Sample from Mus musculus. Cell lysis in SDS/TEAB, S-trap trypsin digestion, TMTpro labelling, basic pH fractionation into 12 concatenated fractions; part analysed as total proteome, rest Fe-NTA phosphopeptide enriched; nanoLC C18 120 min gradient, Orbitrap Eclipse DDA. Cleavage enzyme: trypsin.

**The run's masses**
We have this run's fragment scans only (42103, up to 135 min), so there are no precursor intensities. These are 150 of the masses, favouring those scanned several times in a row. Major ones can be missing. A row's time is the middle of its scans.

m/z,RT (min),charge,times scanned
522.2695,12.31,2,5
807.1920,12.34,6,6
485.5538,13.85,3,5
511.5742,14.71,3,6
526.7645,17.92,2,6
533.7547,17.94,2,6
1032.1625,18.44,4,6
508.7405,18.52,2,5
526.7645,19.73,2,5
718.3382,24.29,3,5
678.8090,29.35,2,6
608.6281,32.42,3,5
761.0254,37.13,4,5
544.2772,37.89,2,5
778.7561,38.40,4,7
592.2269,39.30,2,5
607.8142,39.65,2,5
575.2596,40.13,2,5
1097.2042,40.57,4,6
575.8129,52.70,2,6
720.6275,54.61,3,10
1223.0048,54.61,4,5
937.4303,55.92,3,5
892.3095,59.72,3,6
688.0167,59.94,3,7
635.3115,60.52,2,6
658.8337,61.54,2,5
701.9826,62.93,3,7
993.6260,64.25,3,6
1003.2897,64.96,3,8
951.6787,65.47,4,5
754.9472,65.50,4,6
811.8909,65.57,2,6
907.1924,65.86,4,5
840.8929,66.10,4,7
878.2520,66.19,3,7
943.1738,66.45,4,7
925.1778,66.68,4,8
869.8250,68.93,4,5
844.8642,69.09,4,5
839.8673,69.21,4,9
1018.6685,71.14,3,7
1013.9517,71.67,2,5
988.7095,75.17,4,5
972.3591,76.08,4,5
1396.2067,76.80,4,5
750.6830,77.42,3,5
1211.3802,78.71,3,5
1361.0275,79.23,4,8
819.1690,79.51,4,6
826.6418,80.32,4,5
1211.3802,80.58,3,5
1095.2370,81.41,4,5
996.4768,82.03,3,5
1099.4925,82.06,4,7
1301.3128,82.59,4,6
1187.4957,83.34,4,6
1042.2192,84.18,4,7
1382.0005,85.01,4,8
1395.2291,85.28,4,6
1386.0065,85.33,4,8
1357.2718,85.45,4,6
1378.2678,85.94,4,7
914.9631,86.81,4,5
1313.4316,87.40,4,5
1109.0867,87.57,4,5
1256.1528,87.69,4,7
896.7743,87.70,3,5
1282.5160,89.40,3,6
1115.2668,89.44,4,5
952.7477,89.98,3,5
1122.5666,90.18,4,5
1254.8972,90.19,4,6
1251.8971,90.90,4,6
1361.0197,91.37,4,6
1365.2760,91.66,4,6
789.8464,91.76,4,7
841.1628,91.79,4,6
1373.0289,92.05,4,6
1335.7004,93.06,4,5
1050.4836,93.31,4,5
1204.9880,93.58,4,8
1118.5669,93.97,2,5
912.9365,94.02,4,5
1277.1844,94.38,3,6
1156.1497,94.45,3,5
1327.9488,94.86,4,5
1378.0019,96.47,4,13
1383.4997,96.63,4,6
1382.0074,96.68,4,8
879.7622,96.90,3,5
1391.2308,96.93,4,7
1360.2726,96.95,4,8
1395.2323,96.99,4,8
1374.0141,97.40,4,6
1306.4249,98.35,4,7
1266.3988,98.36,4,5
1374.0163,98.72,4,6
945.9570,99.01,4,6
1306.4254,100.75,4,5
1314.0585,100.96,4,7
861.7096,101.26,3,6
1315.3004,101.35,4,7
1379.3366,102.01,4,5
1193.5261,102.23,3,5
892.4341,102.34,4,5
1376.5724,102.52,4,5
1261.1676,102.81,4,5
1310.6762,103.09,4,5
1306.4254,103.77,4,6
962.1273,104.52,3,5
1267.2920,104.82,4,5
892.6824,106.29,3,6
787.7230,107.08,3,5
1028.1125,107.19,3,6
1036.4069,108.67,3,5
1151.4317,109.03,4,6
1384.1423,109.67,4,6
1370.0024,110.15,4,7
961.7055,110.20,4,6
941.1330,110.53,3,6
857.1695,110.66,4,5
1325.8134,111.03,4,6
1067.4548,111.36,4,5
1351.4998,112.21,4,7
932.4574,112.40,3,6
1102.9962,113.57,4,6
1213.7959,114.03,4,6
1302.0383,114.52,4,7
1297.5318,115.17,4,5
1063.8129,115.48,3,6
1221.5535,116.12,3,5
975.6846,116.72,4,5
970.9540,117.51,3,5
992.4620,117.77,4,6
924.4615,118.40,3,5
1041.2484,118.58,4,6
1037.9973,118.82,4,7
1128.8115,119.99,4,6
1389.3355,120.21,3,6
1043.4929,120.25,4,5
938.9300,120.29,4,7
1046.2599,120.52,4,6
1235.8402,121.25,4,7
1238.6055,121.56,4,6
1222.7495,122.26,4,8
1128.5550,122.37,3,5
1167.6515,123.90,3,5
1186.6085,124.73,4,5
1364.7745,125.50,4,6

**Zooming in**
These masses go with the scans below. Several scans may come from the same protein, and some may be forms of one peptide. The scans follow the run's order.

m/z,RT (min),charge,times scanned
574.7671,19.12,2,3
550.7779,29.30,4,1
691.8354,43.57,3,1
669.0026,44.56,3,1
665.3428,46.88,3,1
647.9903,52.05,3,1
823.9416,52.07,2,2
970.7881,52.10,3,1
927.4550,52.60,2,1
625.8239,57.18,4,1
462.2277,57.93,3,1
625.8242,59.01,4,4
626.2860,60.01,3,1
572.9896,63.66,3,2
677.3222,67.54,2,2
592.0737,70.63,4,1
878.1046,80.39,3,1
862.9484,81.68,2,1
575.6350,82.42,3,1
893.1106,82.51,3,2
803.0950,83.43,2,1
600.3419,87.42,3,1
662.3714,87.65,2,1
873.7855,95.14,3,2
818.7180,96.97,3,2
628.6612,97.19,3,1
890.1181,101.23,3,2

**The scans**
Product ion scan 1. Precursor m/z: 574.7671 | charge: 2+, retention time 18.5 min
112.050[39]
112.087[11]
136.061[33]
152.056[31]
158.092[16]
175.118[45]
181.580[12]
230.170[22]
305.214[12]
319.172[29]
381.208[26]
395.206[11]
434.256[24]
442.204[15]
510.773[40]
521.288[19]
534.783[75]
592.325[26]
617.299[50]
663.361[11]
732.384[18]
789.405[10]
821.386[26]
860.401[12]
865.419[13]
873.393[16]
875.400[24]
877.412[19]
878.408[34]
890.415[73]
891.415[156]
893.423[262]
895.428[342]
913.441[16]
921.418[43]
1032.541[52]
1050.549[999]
Assigned peaks: [(112.087, "R-NH3 immonium"), (158.092, "y(1)-NH3"), (175.118, "y(1)"), (305.214, "intact tag"), (319.172, "y(3)"), (434.256, "b(1)"), (521.288, "b(2)"), (592.325, "b(3)"), (617.299, "y(7)-H3PO4"), (663.361, "b(4)"), (732.384, "b(5)-H3PO4"), (789.405, "b(6)-H3PO4")]
Proposed sequence: [TMTpro]-ESAAS[Phospho]GSR [fairly high]
Source protein: 182 kDa tankyrase-1-binding protein (Tnks1bp1, P58871)

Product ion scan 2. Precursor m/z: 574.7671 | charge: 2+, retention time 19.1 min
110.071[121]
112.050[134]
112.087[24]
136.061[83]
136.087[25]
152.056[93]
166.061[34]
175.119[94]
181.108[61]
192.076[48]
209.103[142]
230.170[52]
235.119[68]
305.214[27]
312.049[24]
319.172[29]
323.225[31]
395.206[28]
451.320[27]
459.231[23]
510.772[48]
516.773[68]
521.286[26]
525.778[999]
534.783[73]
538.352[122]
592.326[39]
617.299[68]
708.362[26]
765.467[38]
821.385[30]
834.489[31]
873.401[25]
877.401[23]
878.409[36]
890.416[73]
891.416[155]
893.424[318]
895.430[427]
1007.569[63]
Same precursor as scan 1. Recurring here: scan 1's b(2), b(3), y(1) and y(3).
Assigned peaks: [(112.087, "R-NH3 immonium"), (175.119, "y(1)"), (305.214, "intact tag"), (319.172, "y(3)"), (459.231, "y(5)-H3PO4"), (521.286, "b(2)"), (525.778, "parent-H3PO4^2+"), (592.326, "b(3)"), (617.299, "y(7)-H3PO4")]
Proposed sequence: [TMTpro]-ESAAS[Phospho]GSR [high]
Source protein: 182 kDa tankyrase-1-binding protein (Tnks1bp1, P58871)

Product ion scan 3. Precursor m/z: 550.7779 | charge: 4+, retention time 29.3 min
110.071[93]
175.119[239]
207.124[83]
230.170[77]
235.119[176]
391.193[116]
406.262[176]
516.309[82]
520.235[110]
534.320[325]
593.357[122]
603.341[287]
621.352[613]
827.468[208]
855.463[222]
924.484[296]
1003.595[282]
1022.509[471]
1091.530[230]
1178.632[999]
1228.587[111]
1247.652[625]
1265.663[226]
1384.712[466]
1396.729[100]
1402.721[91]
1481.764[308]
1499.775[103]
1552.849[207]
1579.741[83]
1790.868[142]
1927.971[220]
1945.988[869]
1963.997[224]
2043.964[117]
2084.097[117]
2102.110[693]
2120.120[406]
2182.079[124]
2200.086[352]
Assigned peaks: [(110.071, "H immonium"), (175.119, "y(1)"), (207.124, "int PH-CO"), (235.119, "int PH"), (391.193, "y(3)"), (406.262, "b(1)"), (516.309, "b(2)-H2O"), (520.235, "y(4)"), (534.320, "b(2)"), (593.357, "a(3)"), (603.341, "b(3)-H2O"), (621.352, "b(3)"), (827.468, "a(5)"), (855.463, "b(5)"), (924.484, "b(6)-H3PO4"), (1178.632, "y(7)"), (1247.652, "y(8)-H3PO4"), (1384.712, "y(9)-H3PO4"), (1481.764, "y(10)-H3PO4"), (1579.741, "y(10)"), (2200.086, "parent")]
Proposed sequence: [TMTpro]-TQSPHS[Phospho]PK[TMTpro]EESER [high]
Source protein: Rho GTPase-activating protein 21 (Arhgap21, Q6DFV3)

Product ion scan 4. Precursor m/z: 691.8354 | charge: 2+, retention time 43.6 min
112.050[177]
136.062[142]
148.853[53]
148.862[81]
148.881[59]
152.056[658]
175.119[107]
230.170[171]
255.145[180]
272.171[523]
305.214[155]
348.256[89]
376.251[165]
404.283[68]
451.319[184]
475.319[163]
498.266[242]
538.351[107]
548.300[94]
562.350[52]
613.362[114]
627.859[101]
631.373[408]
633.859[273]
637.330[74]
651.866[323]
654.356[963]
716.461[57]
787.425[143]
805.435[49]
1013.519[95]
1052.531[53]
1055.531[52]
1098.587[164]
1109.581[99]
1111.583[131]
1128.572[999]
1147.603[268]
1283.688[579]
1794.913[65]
Assigned peaks: [(175.119, "y(1)"), (255.145, "y(2)-NH3"), (272.171, "y(2)"), (305.214, "intact tag"), (404.283, "b(1)"), (498.266, "y(4)"), (787.425, "b(5)-H3PO4"), (1013.519, "b(7)-H3PO4")]
Proposed sequence: [TMTpro]-VS[Phospho]NAEPEPR [high]
Source protein: Septin-8 (Septin8, Q8CHH9)

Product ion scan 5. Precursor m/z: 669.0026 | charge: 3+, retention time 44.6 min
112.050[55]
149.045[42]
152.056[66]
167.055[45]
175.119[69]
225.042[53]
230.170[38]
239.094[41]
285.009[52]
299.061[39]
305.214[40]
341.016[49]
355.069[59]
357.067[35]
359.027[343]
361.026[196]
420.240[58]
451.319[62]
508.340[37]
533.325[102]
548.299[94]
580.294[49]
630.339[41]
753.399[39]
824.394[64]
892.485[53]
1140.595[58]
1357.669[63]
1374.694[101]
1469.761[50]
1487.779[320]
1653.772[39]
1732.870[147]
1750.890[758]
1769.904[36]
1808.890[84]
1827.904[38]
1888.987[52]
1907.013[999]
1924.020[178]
Assigned peaks: [(175.119, "y(1)"), (305.214, "intact tag"), (420.240, "b(1)"), (533.325, "b(2)"), (580.294, "y(5)-H3PO4"), (892.485, "y(8)-H3PO4"), (1374.694, "y(13)-H3PO4"), (1487.779, "y(14)-H3PO4"), (1732.870, "b(14)-H3PO4")]
Proposed sequence: [TMTpro]-DLPGQAEVGRHS[Phospho]QAR [fairly high]
Source protein: 182 kDa tankyrase-1-binding protein (Tnks1bp1, P58871)

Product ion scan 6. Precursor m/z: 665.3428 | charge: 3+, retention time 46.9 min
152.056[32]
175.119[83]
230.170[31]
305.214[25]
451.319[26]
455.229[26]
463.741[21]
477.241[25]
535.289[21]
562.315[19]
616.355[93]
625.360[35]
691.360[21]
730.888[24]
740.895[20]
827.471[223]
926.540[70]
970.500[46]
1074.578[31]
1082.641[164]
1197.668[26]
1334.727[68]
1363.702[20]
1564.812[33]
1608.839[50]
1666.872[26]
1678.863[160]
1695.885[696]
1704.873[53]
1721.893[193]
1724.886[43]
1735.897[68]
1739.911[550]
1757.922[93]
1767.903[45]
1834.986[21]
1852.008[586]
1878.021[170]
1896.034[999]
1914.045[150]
Assigned peaks: [(175.119, "y(1)"), (305.214, "intact tag"), (535.289, "b(7)-H3PO4^2+"), (562.315, "b(3)-H3PO4"), (691.360, "b(10)-H3PO4^2+"), (740.895, "b(11)-H3PO4^2+"), (827.471, "y(7)"), (926.540, "y(8)"), (970.500, "b(6)-H3PO4"), (1082.641, "y(9)"), (1197.668, "y(10)"), (1334.727, "y(11)"), (1608.839, "b(12)-H3PO4")]
Proposed sequence: [TMTpro]-S[Phospho]TSHDRVPQSVQIR [medium]; else [TMTpro]-STS[Phospho]HDRVPQSVQIR [very low]; else [TMTpro]-ST[Phospho]SHDRVPQSVQIR [very low]
Source protein: Rho GTPase-activating protein 21 (Arhgap21, Q6DFV3)

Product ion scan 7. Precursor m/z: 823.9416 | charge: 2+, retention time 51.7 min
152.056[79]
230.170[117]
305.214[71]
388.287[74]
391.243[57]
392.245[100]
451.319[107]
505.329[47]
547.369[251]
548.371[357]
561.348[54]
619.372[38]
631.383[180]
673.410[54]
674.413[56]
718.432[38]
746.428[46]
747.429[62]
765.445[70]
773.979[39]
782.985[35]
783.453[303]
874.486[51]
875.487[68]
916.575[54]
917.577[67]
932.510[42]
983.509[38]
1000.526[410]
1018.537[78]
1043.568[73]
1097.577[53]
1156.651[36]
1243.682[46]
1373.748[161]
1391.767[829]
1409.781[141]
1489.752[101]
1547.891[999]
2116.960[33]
Assigned peaks: [(305.214, "intact tag"), (392.245, "b(1)"), (451.319, "y(1)"), (505.329, "b(2)"), (548.371, "y(2)"), (619.372, "b(4)"), (674.413, "y(4)-H3PO4"), (747.429, "b(5)"), (875.487, "b(6)"), (932.510, "b(7)")]
Proposed sequence: [TMTpro]-SLGGQQGS[Phospho]PK[TMTpro] [high]
Source protein: IQ motif and SEC7 domain-containing protein 1 (Iqsec1, Q8R0S2)

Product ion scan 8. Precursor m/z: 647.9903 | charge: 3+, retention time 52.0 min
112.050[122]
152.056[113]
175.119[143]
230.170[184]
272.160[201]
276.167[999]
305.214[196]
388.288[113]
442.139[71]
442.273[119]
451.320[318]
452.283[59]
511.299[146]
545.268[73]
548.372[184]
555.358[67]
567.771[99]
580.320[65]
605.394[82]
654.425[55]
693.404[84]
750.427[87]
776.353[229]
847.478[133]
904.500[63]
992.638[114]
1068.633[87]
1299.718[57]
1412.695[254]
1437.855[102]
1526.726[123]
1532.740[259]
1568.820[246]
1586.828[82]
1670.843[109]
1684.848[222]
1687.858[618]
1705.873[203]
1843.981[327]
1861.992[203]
Assigned peaks: [(175.119, "y(1)"), (276.167, "y(2)"), (305.214, "intact tag"), (452.283, "b(1)"), (545.268, "y(5)"), (776.353, "y(8)"), (1068.633, "b(4)-H3PO4"), (1299.718, "b(7)-H3PO4"), (1568.820, "b(10)-H3PO4")]
Proposed sequence: [TMTpro]-FK[TMTpro]S[Phospho]DSGSPGDTR [fairly high]
Source protein: Rho GTPase-activating protein 21 (Arhgap21, Q6DFV3)

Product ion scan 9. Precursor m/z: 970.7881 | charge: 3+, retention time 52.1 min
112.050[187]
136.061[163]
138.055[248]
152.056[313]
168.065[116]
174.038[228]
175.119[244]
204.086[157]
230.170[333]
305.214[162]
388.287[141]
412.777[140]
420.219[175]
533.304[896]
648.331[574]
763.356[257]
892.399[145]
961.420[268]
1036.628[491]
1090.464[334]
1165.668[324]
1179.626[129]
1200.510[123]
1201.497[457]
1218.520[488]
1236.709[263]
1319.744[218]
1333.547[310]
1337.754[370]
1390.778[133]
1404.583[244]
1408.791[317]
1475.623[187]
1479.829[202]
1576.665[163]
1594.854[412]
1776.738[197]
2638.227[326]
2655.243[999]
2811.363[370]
Assigned peaks: [(175.119, "y(1)"), (305.214, "intact tag"), (412.777, "b(2)^2+"), (420.219, "y(4)"), (533.304, "y(5)"), (648.331, "y(6)"), (763.356, "y(7)"), (892.399, "y(8)"), (961.420, "y(9)-H3PO4"), (1036.628, "b(4)"), (1090.464, "y(10)-H3PO4"), (1165.668, "b(5)"), (1218.520, "y(11)-H3PO4"), (1236.709, "b(6)"), (1319.744, "b(7)-H2O"), (1333.547, "y(12)-H3PO4"), (1337.754, "b(7)"), (1390.778, "b(8)-H2O"), (1404.583, "y(13)-H3PO4"), (1408.791, "b(8)"), (1475.623, "y(14)-H3PO4"), (1479.829, "b(9)"), (1576.665, "y(15)-H3PO4"), (1594.854, "b(10)"), (1776.738, "y(17)-H3PO4")]
Proposed sequence: [TMTpro]-K[TMTpro]SPDEATAADQES[Phospho]EDDLSASR [high]
Source protein: FERM, ARHGEF and pleckstrin domain-containing protein 1 (Farp1, F8VPU2)

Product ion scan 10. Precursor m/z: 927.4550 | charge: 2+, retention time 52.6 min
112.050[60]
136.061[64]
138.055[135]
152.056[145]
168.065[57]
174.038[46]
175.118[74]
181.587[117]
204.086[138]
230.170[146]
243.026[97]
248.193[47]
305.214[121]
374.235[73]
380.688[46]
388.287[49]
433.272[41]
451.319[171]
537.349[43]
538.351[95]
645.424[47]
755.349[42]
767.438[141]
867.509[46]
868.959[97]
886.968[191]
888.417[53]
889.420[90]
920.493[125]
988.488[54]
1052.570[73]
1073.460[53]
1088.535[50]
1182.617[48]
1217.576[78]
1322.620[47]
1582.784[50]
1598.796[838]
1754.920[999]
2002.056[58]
Assigned peaks: [(305.214, "intact tag"), (451.319, "y(1)"), (538.351, "y(2)"), (867.509, "y(5)"), (889.420, "b(6)-H3PO4"), (988.488, "b(7)-H3PO4"), (1182.617, "y(8)")]
Proposed sequence: [TMTpro]-S[Phospho]AEEGEVTESK[TMTpro] [fairly high]
Source protein: 182 kDa tankyrase-1-binding protein (Tnks1bp1, P58871)

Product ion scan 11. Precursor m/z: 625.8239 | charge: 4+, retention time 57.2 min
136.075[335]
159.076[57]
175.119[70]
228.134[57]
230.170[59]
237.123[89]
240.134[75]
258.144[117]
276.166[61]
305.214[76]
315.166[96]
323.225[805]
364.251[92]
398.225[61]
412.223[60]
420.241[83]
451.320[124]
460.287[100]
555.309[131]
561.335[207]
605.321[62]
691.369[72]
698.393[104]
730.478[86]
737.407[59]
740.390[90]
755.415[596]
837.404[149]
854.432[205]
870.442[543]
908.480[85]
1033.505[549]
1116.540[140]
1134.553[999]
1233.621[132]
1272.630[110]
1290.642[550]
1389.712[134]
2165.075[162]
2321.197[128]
Assigned peaks: -
Proposed sequence: no peptide assigned

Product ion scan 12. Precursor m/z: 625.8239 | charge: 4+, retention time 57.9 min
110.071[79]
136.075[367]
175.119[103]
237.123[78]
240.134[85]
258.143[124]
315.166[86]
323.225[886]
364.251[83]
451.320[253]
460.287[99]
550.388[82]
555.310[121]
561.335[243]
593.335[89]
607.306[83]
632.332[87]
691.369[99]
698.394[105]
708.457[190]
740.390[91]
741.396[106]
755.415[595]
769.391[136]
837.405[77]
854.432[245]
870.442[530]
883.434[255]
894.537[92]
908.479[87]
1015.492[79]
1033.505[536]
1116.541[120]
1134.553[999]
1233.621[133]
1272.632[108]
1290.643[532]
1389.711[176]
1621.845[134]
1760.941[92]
Assigned peaks: [(175.119, "y(1)"), (1272.632, "y(13)-H2O"), (1290.643, "y(13)")]
Proposed sequence: [TMTpro]-GWAGEFSLGVAAQSEAAFSPGR as its M+1 isotope [very low]; else [TMTpro]-LERDDDLETC[Carbamidomethyl]GSPGSLK[TMTpro] [very low]
Source protein: 182 kDa tankyrase-1-binding protein (Tnks1bp1, P58871), if the peptide is right

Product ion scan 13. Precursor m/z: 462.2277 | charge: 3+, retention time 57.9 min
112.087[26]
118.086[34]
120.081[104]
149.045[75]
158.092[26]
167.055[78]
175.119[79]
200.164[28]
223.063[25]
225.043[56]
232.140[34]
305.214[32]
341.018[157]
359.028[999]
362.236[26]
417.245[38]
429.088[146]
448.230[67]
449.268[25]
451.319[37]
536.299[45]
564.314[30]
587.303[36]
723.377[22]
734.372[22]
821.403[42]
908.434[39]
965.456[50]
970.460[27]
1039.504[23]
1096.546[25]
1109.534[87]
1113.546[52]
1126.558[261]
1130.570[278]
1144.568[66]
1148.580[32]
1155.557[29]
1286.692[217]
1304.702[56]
Assigned peaks: [(112.087, "R-NH3 immonium"), (120.081, "F immonium"), (158.092, "y(1)-NH3"), (175.119, "y(1)"), (232.140, "y(2)"), (305.214, "intact tag"), (362.236, "b(1)"), (448.230, "y(4)-H3PO4"), (449.268, "b(2)"), (536.299, "b(3)")]
Proposed sequence: [TMTpro]-GSSFRFS[Phospho]GR [fairly high]
Source protein: FERM, ARHGEF and pleckstrin domain-containing protein 1 (Farp1, F8VPU2)

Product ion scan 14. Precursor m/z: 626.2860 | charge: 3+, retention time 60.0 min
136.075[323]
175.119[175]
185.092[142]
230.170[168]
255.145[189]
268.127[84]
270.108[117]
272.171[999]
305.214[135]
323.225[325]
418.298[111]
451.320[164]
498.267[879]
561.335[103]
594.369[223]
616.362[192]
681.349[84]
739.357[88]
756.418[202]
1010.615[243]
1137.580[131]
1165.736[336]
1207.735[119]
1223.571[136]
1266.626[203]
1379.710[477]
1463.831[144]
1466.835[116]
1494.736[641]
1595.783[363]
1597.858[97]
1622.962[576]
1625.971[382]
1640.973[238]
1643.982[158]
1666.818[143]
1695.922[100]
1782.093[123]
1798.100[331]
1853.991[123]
Relative to scan 4, the neutral mass is about 494.18 Da heavier. Recurring here: scan 4's y(1), y(2) and y(4).
Assigned peaks: [(175.119, "y(1)"), (185.092, "b(2)"), (255.145, "y(2)-NH3"), (268.127, "b(3)-H2O"), (272.171, "y(2)"), (498.267, "y(4)")]
Proposed sequence: [Acetyl]-AATDLERVS[Phospho]NAEPEPR [medium]; else [Acetyl]-AAT[Phospho]DLERVSNAEPEPR [very low]
Source protein: Septin-8 (Septin8, Q8CHH9)

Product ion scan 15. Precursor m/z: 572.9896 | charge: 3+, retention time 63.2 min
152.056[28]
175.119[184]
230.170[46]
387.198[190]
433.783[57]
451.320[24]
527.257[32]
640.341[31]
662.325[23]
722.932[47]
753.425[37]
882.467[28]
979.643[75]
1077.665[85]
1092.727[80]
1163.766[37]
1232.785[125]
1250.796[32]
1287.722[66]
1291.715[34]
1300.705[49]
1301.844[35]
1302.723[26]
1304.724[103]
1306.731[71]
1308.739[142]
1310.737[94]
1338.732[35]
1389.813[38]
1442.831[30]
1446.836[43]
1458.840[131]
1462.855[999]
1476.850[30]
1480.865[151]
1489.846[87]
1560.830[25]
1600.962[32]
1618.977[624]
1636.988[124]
Assigned peaks: [(175.119, "y(1)"), (387.198, "y(3)"), (433.783, "b(2)^2+"), (527.257, "y(5)-H3PO4"), (640.341, "y(6)-H3PO4"), (722.932, "b(8)-H3PO4^2+"), (753.425, "y(7)-H3PO4"), (882.467, "y(8)-H3PO4"), (979.643, "b(3)"), (1092.727, "b(4)"), (1163.766, "b(5)"), (1232.785, "b(6)-H3PO4")]
Proposed sequence: [TMTpro]-K[TMTpro]EILAS[Phospho]PDR [high]
Source protein: 182 kDa tankyrase-1-binding protein (Tnks1bp1, P58871)

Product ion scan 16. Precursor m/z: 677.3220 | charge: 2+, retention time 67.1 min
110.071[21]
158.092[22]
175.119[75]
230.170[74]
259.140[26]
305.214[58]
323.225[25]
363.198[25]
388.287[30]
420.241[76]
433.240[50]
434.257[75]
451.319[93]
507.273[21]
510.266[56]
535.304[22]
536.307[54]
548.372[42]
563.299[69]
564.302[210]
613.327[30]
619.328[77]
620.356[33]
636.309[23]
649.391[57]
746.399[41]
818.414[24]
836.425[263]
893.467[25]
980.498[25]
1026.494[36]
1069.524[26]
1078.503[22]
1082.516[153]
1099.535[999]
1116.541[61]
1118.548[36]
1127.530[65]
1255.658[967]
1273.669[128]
Assigned peaks: [(158.092, "y(1)-NH3"), (175.119, "y(1)"), (259.140, "y(2)-NH3"), (305.214, "intact tag"), (363.198, "y(3)"), (420.241, "b(1)"), (507.273, "b(2)"), (510.266, "y(4)"), (620.356, "b(3)"), (636.309, "y(6)-H3PO4"), (746.399, "b(5)-H3PO4"), (836.425, "y(8)-H3PO4"), (893.467, "b(6)-H3PO4"), (980.498, "b(7)-H3PO4")]
Proposed sequence: [TMTpro]-DSLGS[Phospho]FSTR [high]
Source protein: 182 kDa tankyrase-1-binding protein (Tnks1bp1, P58871)

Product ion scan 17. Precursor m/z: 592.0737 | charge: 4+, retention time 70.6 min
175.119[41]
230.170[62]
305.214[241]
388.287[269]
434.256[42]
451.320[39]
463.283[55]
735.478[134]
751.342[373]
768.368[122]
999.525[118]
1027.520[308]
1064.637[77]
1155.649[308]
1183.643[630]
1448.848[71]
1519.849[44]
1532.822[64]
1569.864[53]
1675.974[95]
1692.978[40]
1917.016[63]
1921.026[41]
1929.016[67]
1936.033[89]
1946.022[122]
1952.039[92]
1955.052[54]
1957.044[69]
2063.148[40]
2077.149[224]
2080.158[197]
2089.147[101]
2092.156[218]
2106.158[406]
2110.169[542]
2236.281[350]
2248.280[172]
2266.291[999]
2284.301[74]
Assigned peaks: [(175.119, "y(1)"), (305.214, "intact tag"), (463.283, "b(2)"), (735.478, "y(4)"), (1064.637, "y(7)"), (1448.848, "y(10)"), (1532.822, "b(12)-H3PO4")]
Proposed sequence: [TMTpro]-SALS[Phospho]SSLRDLSEAGK[TMTpro]R [low]; else [TMTpro]-SALSS[Phospho]SLRDLSEAGK[TMTpro]R [very low]; else [TMTpro]-SALSSS[Phospho]LRDLSEAGK[TMTpro]R [very low]
Source protein: IQ motif and SEC7 domain-containing protein 1 (Iqsec1, Q8R0S2)

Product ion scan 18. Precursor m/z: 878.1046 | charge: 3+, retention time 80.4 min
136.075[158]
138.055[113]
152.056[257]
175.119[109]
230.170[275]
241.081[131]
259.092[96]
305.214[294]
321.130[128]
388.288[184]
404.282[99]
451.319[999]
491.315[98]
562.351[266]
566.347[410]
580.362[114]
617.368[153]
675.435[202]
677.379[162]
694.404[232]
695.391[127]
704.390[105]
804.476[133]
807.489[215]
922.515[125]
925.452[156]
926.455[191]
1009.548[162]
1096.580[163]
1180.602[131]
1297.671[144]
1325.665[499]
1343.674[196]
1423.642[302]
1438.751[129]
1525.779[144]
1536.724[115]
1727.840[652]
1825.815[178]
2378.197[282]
Assigned peaks: [(136.075, "Y immonium"), (305.214, "intact tag"), (451.319, "y(1)"), (566.347, "y(2)"), (617.368, "b(3)-H2O"), (677.379, "y(3)-NH3"), (694.404, "y(3)"), (807.489, "y(4)"), (922.515, "y(5)"), (1009.548, "y(6)"), (1096.580, "y(7)"), (1325.665, "b(9)-H3PO4"), (1423.642, "b(9)"), (1438.751, "b(10)-H3PO4"), (1525.779, "b(11)-H3PO4"), (1536.724, "b(10)"), (1727.840, "b(13)-H3PO4"), (1825.815, "b(13)")]
Proposed sequence: [TMTpro]-SRSLSES[Phospho]YELSSDLQDK[TMTpro] [very low]; else [TMTpro]-SRS[Phospho]LSESYELSSDLQDK[TMTpro] [very low]; else [TMTpro]-SRSLS[Phospho]ESYELSSDLQDK[TMTpro] [very low]; else [TMTpro]-S[Phospho]RSLSESYELSSDLQDK[TMTpro] [very low]
Source protein: IQ motif and SEC7 domain-containing protein 1 (Iqsec1, Q8R0S2)

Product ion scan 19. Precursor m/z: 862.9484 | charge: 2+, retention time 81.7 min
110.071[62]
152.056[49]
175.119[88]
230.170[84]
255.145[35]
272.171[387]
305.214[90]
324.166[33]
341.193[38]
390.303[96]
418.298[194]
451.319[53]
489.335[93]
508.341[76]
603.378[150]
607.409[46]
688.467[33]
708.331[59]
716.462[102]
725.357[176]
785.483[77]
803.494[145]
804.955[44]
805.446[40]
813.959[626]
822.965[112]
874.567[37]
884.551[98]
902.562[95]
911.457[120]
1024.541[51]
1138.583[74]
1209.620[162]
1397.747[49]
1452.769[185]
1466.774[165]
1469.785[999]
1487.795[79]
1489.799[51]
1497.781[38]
Assigned peaks: [(175.119, "y(1)"), (255.145, "y(2)-NH3"), (272.171, "y(2)"), (305.214, "intact tag"), (341.193, "y(3)-H3PO4"), (390.303, "a(1)"), (418.298, "b(1)"), (489.335, "b(2)"), (603.378, "b(3)"), (688.467, "a(4)"), (716.462, "b(4)"), (725.357, "y(7)-H3PO4"), (785.483, "b(5)-H2O"), (803.494, "b(5)"), (813.959, "parent-H3PO4^2+"), (874.567, "a(6)"), (884.551, "b(6)-H2O"), (902.562, "b(6)"), (911.457, "y(9)-H3PO4"), (1024.541, "y(10)-H3PO4"), (1138.583, "y(11)-H3PO4"), (1209.620, "y(12)-H3PO4")]
Proposed sequence: [TMTpro]-LANISVPASES[Phospho]PR [high]
Source protein: 182 kDa tankyrase-1-binding protein (Tnks1bp1, P58871)

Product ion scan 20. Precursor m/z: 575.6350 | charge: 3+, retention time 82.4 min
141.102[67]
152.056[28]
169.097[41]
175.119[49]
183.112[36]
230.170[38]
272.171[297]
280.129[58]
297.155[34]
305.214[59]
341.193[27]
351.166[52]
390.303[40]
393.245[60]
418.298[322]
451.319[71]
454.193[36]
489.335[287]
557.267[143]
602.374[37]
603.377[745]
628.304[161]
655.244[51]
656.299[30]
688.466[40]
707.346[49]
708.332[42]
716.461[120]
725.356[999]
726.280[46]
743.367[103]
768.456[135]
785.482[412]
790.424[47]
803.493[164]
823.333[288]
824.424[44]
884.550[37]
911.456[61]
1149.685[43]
The same neutral mass as scan 19, in a different charge state. Shared peaks include that scan's b(1), b(2), b(3), b(4), b(5), y(1) and y(2).
Assigned peaks: [(141.102, "int PA-CO"), (169.097, "int PA"), (175.119, "y(1)"), (272.171, "y(2)"), (305.214, "intact tag"), (341.193, "y(3)-H3PO4"), (390.303, "a(1)"), (418.298, "b(1)"), (489.335, "b(2)"), (557.267, "y(5)-H3PO4"), (603.377, "b(3)"), (628.304, "y(6)-H3PO4"), (655.244, "y(5)"), (688.466, "a(4)"), (716.461, "b(4)"), (725.356, "y(7)-H3PO4"), (726.280, "y(6)"), (785.482, "b(5)-H2O"), (803.493, "b(5)"), (823.333, "y(7)"), (824.424, "y(8)-H3PO4"), (884.550, "b(6)-H2O"), (911.456, "y(9)-H3PO4")]
Proposed sequence: [TMTpro]-LANISVPASES[Phospho]PR [high]
Source protein: 182 kDa tankyrase-1-binding protein (Tnks1bp1, P58871)

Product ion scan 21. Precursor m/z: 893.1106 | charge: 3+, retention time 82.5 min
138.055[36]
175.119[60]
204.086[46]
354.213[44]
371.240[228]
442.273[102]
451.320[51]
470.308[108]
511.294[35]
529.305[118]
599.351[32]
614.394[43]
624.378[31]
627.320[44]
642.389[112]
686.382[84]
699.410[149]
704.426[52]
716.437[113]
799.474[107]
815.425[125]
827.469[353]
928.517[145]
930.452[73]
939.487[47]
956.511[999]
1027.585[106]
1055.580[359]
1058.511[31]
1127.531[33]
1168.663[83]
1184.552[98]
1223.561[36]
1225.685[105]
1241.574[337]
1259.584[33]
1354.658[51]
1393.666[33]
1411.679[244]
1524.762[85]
Assigned peaks: [(175.119, "y(1)"), (354.213, "y(3)-NH3"), (371.240, "y(3)"), (442.273, "b(1)"), (470.308, "y(4)"), (511.294, "b(2)-H2O"), (529.305, "b(2)"), (599.351, "y(5)"), (614.394, "a(3)"), (624.378, "b(3)-H2O"), (642.389, "b(3)"), (686.382, "y(6)"), (699.410, "b(4)"), (799.474, "a(5)"), (815.425, "y(7)"), (827.469, "b(5)"), (928.517, "a(6)"), (930.452, "y(8)"), (939.487, "b(6)-NH3"), (956.511, "b(6)"), (1027.585, "a(7)"), (1055.580, "b(7)"), (1058.511, "y(9)"), (1127.531, "y(10)-H3PO4"), (1168.663, "b(8)"), (1184.552, "y(11)-H3PO4"), (1225.685, "b(9)"), (1241.574, "y(12)-H3PO4"), (1354.658, "y(13)-H3PO4"), (1411.679, "y(14)-H3PO4"), (1524.762, "y(15)-H3PO4")]
Proposed sequence: [TMTpro]-HSLGQEVIGIGGS[Phospho]QDESEVPVR [high]
Source protein: 182 kDa tankyrase-1-binding protein (Tnks1bp1, P58871)

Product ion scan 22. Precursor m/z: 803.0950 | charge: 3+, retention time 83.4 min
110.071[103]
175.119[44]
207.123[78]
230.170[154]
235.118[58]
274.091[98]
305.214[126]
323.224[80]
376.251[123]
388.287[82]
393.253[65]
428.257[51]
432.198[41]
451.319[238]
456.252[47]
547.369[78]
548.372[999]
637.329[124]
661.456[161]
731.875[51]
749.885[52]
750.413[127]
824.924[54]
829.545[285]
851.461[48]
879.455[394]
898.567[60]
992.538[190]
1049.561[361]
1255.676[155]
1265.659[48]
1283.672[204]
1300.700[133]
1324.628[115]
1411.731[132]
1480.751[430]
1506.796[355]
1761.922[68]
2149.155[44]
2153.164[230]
Assigned peaks: [(110.071, "H immonium"), (207.123, "int PH-CO"), (235.118, "int PH"), (305.214, "intact tag"), (376.251, "b(1)"), (451.319, "y(1)"), (548.372, "y(2)"), (637.329, "b(3)"), (661.456, "y(3)"), (750.413, "b(4)"), (824.924, "b(13)-H3PO4^2+"), (829.545, "y(5)"), (851.461, "a(5)"), (879.455, "b(5)"), (898.567, "y(6)-H3PO4"), (992.538, "b(6)"), (1049.561, "b(7)"), (1255.676, "a(9)"), (1265.659, "b(9)-H2O"), (1283.672, "b(9)"), (1411.731, "b(10)"), (1480.751, "b(11)-H3PO4"), (1761.922, "b(14)-H3PO4")]
Proposed sequence: [TMTpro]-AC[Carbamidomethyl]TLELGPHQS[Phospho]PALPK[TMTpro] [high]
Source protein: FERM, ARHGEF and pleckstrin domain-containing protein 1 (Farp1, F8VPU2)

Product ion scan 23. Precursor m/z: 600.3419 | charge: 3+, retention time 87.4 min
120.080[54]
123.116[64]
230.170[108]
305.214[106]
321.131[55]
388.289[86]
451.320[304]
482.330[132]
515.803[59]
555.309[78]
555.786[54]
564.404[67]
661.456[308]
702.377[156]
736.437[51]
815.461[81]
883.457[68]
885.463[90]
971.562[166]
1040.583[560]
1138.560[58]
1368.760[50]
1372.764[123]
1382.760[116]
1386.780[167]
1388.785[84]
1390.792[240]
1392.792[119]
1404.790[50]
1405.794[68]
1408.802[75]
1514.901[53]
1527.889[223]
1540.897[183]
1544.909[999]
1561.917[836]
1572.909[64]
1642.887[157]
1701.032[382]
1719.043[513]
Assigned peaks: [(120.080, "F immonium"), (305.214, "intact tag"), (451.320, "y(1)"), (555.309, "b(2)"), (564.404, "y(2)"), (661.456, "y(3)"), (702.377, "b(3)"), (815.461, "b(4)"), (971.562, "b(5)"), (1040.583, "b(6)-H3PO4"), (1138.560, "b(6)")]
Proposed sequence: [TMTpro]-YSFIRS[Phospho]PLK[TMTpro] [high]
Source protein: Nuclear exosome regulator NRDE2 (Nrde2, Q80XC6)

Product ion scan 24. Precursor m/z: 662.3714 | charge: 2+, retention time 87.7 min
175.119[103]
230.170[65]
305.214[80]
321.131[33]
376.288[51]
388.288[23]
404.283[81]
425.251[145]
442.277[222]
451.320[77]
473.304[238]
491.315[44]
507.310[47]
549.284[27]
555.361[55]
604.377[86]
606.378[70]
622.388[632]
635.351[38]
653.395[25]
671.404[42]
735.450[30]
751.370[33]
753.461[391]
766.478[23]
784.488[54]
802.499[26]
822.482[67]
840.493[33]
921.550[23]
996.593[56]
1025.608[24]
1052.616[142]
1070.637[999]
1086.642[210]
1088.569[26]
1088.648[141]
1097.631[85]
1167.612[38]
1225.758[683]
Assigned peaks: [(175.119, "y(1)"), (305.214, "intact tag"), (376.288, "a(1)"), (404.283, "b(1)"), (425.251, "y(4)-NH3"), (442.277, "y(4)"), (473.304, "b(2)-H3PO4"), (555.361, "y(5)"), (671.404, "b(4)-H3PO4"), (735.450, "y(7)-H2O"), (751.370, "b(4)-H2O"), (753.461, "y(7)"), (784.488, "b(5)-H3PO4"), (822.482, "y(8)-H3PO4")]
Proposed sequence: [TMTpro]-VS[Phospho]PTLPGLR [high]
Source protein: A kinase anchor protein 11 (Akap11, E9Q777)

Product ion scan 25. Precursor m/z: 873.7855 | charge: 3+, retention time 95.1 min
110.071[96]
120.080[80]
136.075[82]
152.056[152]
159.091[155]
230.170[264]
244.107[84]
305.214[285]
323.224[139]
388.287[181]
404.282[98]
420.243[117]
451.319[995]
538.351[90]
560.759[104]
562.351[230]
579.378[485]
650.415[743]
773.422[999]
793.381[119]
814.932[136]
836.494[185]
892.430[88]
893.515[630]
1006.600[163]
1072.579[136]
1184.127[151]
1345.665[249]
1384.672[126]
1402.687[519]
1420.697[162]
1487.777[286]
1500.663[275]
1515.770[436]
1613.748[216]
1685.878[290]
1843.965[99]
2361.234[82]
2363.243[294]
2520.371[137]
Assigned peaks: [(159.091, "W immonium"), (244.107, "int GW"), (305.214, "intact tag"), (420.243, "b(1)"), (451.319, "y(1)"), (562.351, "y(2)-NH3"), (579.378, "y(2)"), (650.415, "y(3)"), (773.422, "b(4)-H2O"), (836.494, "y(4)"), (892.430, "b(14)^2+"), (893.515, "y(5)"), (1006.600, "y(6)"), (1500.663, "b(11)"), (1613.748, "b(12)")]
Proposed sequence: [TMTpro]-DRQSPSTC[Trioxidation]SEGLLGWAQK[TMTpro] [very low]
Source protein: 182 kDa tankyrase-1-binding protein (Tnks1bp1, P58871), if the peptide is right

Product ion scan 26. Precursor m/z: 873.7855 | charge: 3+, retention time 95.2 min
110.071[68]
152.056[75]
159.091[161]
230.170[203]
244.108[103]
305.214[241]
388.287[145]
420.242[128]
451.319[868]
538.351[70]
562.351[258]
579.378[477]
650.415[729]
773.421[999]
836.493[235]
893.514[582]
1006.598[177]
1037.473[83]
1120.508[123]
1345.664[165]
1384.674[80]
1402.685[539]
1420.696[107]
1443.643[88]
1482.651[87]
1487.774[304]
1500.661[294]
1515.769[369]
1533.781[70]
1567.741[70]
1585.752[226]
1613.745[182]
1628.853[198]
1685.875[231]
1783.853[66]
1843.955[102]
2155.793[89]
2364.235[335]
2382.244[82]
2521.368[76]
Assigned peaks: [(159.091, "W immonium"), (244.108, "int GW"), (305.214, "intact tag"), (420.242, "b(1)"), (451.319, "y(1)"), (562.351, "y(2)-NH3"), (579.378, "y(2)"), (650.415, "y(3)"), (773.421, "b(4)-H2O"), (836.493, "y(4)"), (893.514, "y(5)"), (1006.598, "y(6)"), (1443.643, "b(10)"), (1482.651, "b(11)-H2O"), (1500.661, "b(11)"), (1585.752, "a(12)"), (1613.745, "b(12)"), (1783.853, "b(14)")]
Proposed sequence: [TMTpro]-DRQSPSTC[Trioxidation]SEGLLGWAQK[TMTpro] [medium]
Source protein: 182 kDa tankyrase-1-binding protein (Tnks1bp1, P58871), if the peptide is right

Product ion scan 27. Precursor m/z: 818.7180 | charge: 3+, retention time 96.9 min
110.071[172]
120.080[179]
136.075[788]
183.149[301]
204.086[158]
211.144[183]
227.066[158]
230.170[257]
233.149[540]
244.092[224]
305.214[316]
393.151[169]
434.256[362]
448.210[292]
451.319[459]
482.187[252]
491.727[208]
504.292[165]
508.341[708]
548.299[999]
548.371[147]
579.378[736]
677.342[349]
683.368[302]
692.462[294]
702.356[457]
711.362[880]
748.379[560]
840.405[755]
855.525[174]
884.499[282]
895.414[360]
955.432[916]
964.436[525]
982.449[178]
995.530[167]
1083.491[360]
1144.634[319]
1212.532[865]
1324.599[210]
Assigned peaks: [(110.071, "H immonium"), (136.075, "Y immonium"), (183.149, "int PL-CO"), (211.144, "int PL"), (233.149, "y(2)"), (244.092, "int DQ"), (305.214, "intact tag"), (434.256, "b(1)"), (504.292, "int PLVGH"), (548.299, "b(2)"), (683.368, "a(3)"), (711.362, "b(3)"), (840.405, "b(4)"), (955.432, "b(5)"), (1083.491, "b(6)"), (1144.634, "y(11)-H3PO4"), (1212.532, "b(7)")]
Proposed sequence: [TMTpro]-ENYEDQEPLVGHES[Phospho]PITL [fairly high]
Source protein: 182 kDa tankyrase-1-binding protein (Tnks1bp1, P58871)

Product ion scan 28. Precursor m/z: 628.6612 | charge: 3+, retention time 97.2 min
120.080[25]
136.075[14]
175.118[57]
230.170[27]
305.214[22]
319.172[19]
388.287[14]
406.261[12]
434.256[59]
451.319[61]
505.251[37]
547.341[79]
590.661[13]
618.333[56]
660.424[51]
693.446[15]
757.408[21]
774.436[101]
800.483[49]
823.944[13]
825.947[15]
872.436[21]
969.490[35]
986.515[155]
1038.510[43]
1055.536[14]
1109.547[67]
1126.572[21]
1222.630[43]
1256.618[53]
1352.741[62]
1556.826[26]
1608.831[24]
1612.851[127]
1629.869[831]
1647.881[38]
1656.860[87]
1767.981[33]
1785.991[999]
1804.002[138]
Assigned peaks: [(175.118, "y(1)"), (305.214, "intact tag"), (319.172, "y(3)"), (406.261, "a(1)"), (434.256, "b(1)"), (505.251, "y(4)"), (547.341, "b(2)"), (618.333, "y(5)"), (660.424, "b(3)"), (757.408, "y(6)-NH3"), (774.436, "y(6)"), (800.483, "b(5)-H3PO4"), (872.436, "y(7)-NH3"), (969.490, "y(8)-NH3"), (986.515, "y(8)"), (1055.536, "y(9)-H3PO4"), (1126.572, "y(10)-H3PO4"), (1352.741, "y(12)-H3PO4")]
Proposed sequence: [TMTpro]-EILAS[Phospho]PDRLWGSR [high]
Source protein: 182 kDa tankyrase-1-binding protein (Tnks1bp1, P58871)

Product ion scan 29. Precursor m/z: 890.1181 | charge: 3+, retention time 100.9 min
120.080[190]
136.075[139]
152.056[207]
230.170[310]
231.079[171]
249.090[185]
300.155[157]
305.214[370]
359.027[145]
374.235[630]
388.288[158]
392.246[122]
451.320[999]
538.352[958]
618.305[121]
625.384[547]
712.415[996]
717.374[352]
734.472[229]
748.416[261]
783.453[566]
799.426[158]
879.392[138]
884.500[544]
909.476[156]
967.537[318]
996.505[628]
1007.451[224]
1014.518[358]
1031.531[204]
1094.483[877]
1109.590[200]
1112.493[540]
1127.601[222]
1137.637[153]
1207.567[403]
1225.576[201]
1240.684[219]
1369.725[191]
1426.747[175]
Assigned peaks: [(231.079, "int M[Oxidation]T-H2O"), (249.090, "int M[Oxidation]T"), (300.155, "int LEG"), (305.214, "intact tag"), (392.246, "b(1)"), (451.320, "y(1)"), (538.352, "y(2)"), (625.384, "y(3)"), (712.415, "y(4)"), (783.453, "y(5)"), (799.426, "b(6)-H3PO4"), (879.392, "b(6)-H2O"), (884.500, "y(6)"), (967.537, "y(7)-CH4SO"), (1007.451, "b(7)-H2O"), (1014.518, "b(8)-H3PO4"), (1031.531, "y(7)"), (1094.483, "b(8)-H2O"), (1112.493, "b(8)"), (1127.601, "b(9)-H3PO4"), (1137.637, "y(9)-CH4SO"), (1207.567, "b(9)-H2O"), (1225.576, "b(9)"), (1240.684, "b(10)-H3PO4"), (1369.725, "b(11)-H3PO4"), (1426.747, "b(12)-H3PO4")]
Proposed sequence: [TMTpro]-SPPS[Phospho]GSQSLLEGIM[Oxidation]TASSSK[TMTpro] [medium]; else [TMTpro]-S[Phospho]PPSGSQSLLEGIM[Oxidation]TASSSK[TMTpro] [very low]
Source protein: 182 kDa tankyrase-1-binding protein (Tnks1bp1, P58871)

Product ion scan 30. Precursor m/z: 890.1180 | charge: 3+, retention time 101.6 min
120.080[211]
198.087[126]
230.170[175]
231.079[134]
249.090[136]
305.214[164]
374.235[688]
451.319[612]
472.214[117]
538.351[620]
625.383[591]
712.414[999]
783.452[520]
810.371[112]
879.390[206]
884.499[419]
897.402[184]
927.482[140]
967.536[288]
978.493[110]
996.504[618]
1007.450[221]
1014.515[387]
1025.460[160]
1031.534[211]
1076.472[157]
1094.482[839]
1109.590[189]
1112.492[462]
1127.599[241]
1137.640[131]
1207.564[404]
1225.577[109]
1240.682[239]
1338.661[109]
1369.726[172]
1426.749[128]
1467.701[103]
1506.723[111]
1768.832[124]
Assigned peaks: [(231.079, "int M[Oxidation]T-H2O"), (249.090, "int M[Oxidation]T"), (305.214, "intact tag"), (451.319, "y(1)"), (472.214, "b(1)"), (538.351, "y(2)"), (625.383, "y(3)"), (712.414, "y(4)"), (783.452, "y(5)"), (810.371, "b(5)"), (879.390, "b(6)-H2O"), (884.499, "y(6)"), (897.402, "b(6)"), (927.482, "b(7)-H3PO4"), (967.536, "y(7)-CH4SO"), (1007.450, "b(7)-H2O"), (1014.515, "b(8)-H3PO4"), (1025.460, "b(7)"), (1031.534, "y(7)"), (1094.482, "b(8)-H2O"), (1112.492, "b(8)"), (1127.599, "b(9)-H3PO4"), (1137.640, "y(9)-CH4SO"), (1207.564, "b(9)-H2O"), (1225.577, "b(9)"), (1240.682, "b(10)-H3PO4"), (1338.661, "b(10)"), (1369.726, "b(11)-H3PO4"), (1426.749, "b(12)-H3PO4"), (1467.701, "b(11)"), (1506.723, "b(12)-H2O")]
Proposed sequence: [TMTpro]-S[Phospho]PPSGSQSLLEGIM[Oxidation]TASSSK[TMTpro] [high]
Source protein: 182 kDa tankyrase-1-binding protein (Tnks1bp1, P58871)

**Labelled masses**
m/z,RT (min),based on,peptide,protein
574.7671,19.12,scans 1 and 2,[TMTpro]-ESAAS[Phospho]GSR,Tnks1bp1
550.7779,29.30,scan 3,[TMTpro]-TQSPHS[Phospho]PK[TMTpro]EESER,Arhgap21
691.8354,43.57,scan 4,[TMTpro]-VS[Phospho]NAEPEPR,Septin8
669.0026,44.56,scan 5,[TMTpro]-DLPGQAEVGRHS[Phospho]QAR,Tnks1bp1
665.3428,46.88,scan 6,[TMTpro]-S[Phospho]TSHDRVPQSVQIR (site uncertain),Arhgap21
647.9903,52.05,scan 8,[TMTpro]-FK[TMTpro]S[Phospho]DSGSPGDTR,Arhgap21
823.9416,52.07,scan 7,[TMTpro]-SLGGQQGS[Phospho]PK[TMTpro],Iqsec1
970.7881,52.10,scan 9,[TMTpro]-K[TMTpro]SPDEATAADQES[Phospho]EDDLSASR,Farp1
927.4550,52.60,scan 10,[TMTpro]-S[Phospho]AEEGEVTESK[TMTpro],Tnks1bp1
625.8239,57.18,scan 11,not assigned,-
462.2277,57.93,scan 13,[TMTpro]-GSSFRFS[Phospho]GR,Farp1
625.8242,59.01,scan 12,[TMTpro]-GWAGEFSLGVAAQSEAAFSPGR as its M+1 isotope (only a guess),"Tnks1bp1, if the peptide is right"
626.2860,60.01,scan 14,[Acetyl]-AATDLERVS[Phospho]NAEPEPR (site uncertain),Septin8
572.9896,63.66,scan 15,[TMTpro]-K[TMTpro]EILAS[Phospho]PDR,Tnks1bp1
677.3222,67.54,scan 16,[TMTpro]-DSLGS[Phospho]FSTR,Tnks1bp1
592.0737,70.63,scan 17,[TMTpro]-SALS[Phospho]SSLRDLSEAGK[TMTpro]R (site uncertain),Iqsec1
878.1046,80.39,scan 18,[TMTpro]-SRSLSES[Phospho]YELSSDLQDK[TMTpro] (site uncertain),Iqsec1
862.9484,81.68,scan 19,[TMTpro]-LANISVPASES[Phospho]PR,Tnks1bp1
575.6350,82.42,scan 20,[TMTpro]-LANISVPASES[Phospho]PR,Tnks1bp1
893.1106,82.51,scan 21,[TMTpro]-HSLGQEVIGIGGS[Phospho]QDESEVPVR,Tnks1bp1
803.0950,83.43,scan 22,[TMTpro]-AC[Carbamidomethyl]TLELGPHQS[Phospho]PALPK[TMTpro],Farp1
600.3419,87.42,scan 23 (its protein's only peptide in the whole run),[TMTpro]-YSFIRS[Phospho]PLK[TMTpro],Nrde2 (rests on one peptide)
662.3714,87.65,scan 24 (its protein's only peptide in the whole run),[TMTpro]-VS[Phospho]PTLPGLR,Akap11 (rests on one peptide)
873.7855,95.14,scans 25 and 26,[TMTpro]-DRQSPSTC[Trioxidation]SEGLLGWAQK[TMTpro] (uncertain),"Tnks1bp1, if the peptide is right"
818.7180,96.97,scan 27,[TMTpro]-ENYEDQEPLVGHES[Phospho]PITL,Tnks1bp1
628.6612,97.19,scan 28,[TMTpro]-EILAS[Phospho]PDRLWGSR,Tnks1bp1
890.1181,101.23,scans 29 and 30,[TMTpro]-S[Phospho]PPSGSQSLLEGIM[Oxidation]TASSSK[TMTpro],Tnks1bp1

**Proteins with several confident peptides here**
- Scans 1, 2, 5, 10, 15, 16, 19, 20, 21, 27, 28, 29 and 30: 10 peptides of 182 kDa tankyrase-1-binding protein (Tnks1bp1, P58871). These scans cover residues 173-186, 290-302, 589-606, 795-816, 865-873, 1230-1244, 1437-1456, 1462-1469 and 1657-1667 of its 1720 residues. Scans 12, 25 and 26 may belong here too.
- Scans 3, 6 and 8: 3 peptides of Rho GTPase-activating protein 21 (Arhgap21, Q6DFV3). These scans cover residues 436-449, 1088-1100 and 1698-1709 of its 1945 residues.
- Scans 4 and 14: 2 peptides of Septin-8 (Septin8, Q8CHH9). These scans cover residues 2-17 of its 429 residues.
- Scans 7, 17 and 18: 3 peptides of IQ motif and SEC7 domain-containing protein 1 (Iqsec1, Q8R0S2). These scans cover residues 102-118, 408-417 and 918-933 of its 961 residues.
- Scans 9, 13 and 22: 3 peptides of FERM, ARHGEF and pleckstrin domain-containing protein 1 (Farp1, F8VPU2). These scans cover residues 334-342, 417-432 and 880-900 of its 1048 residues.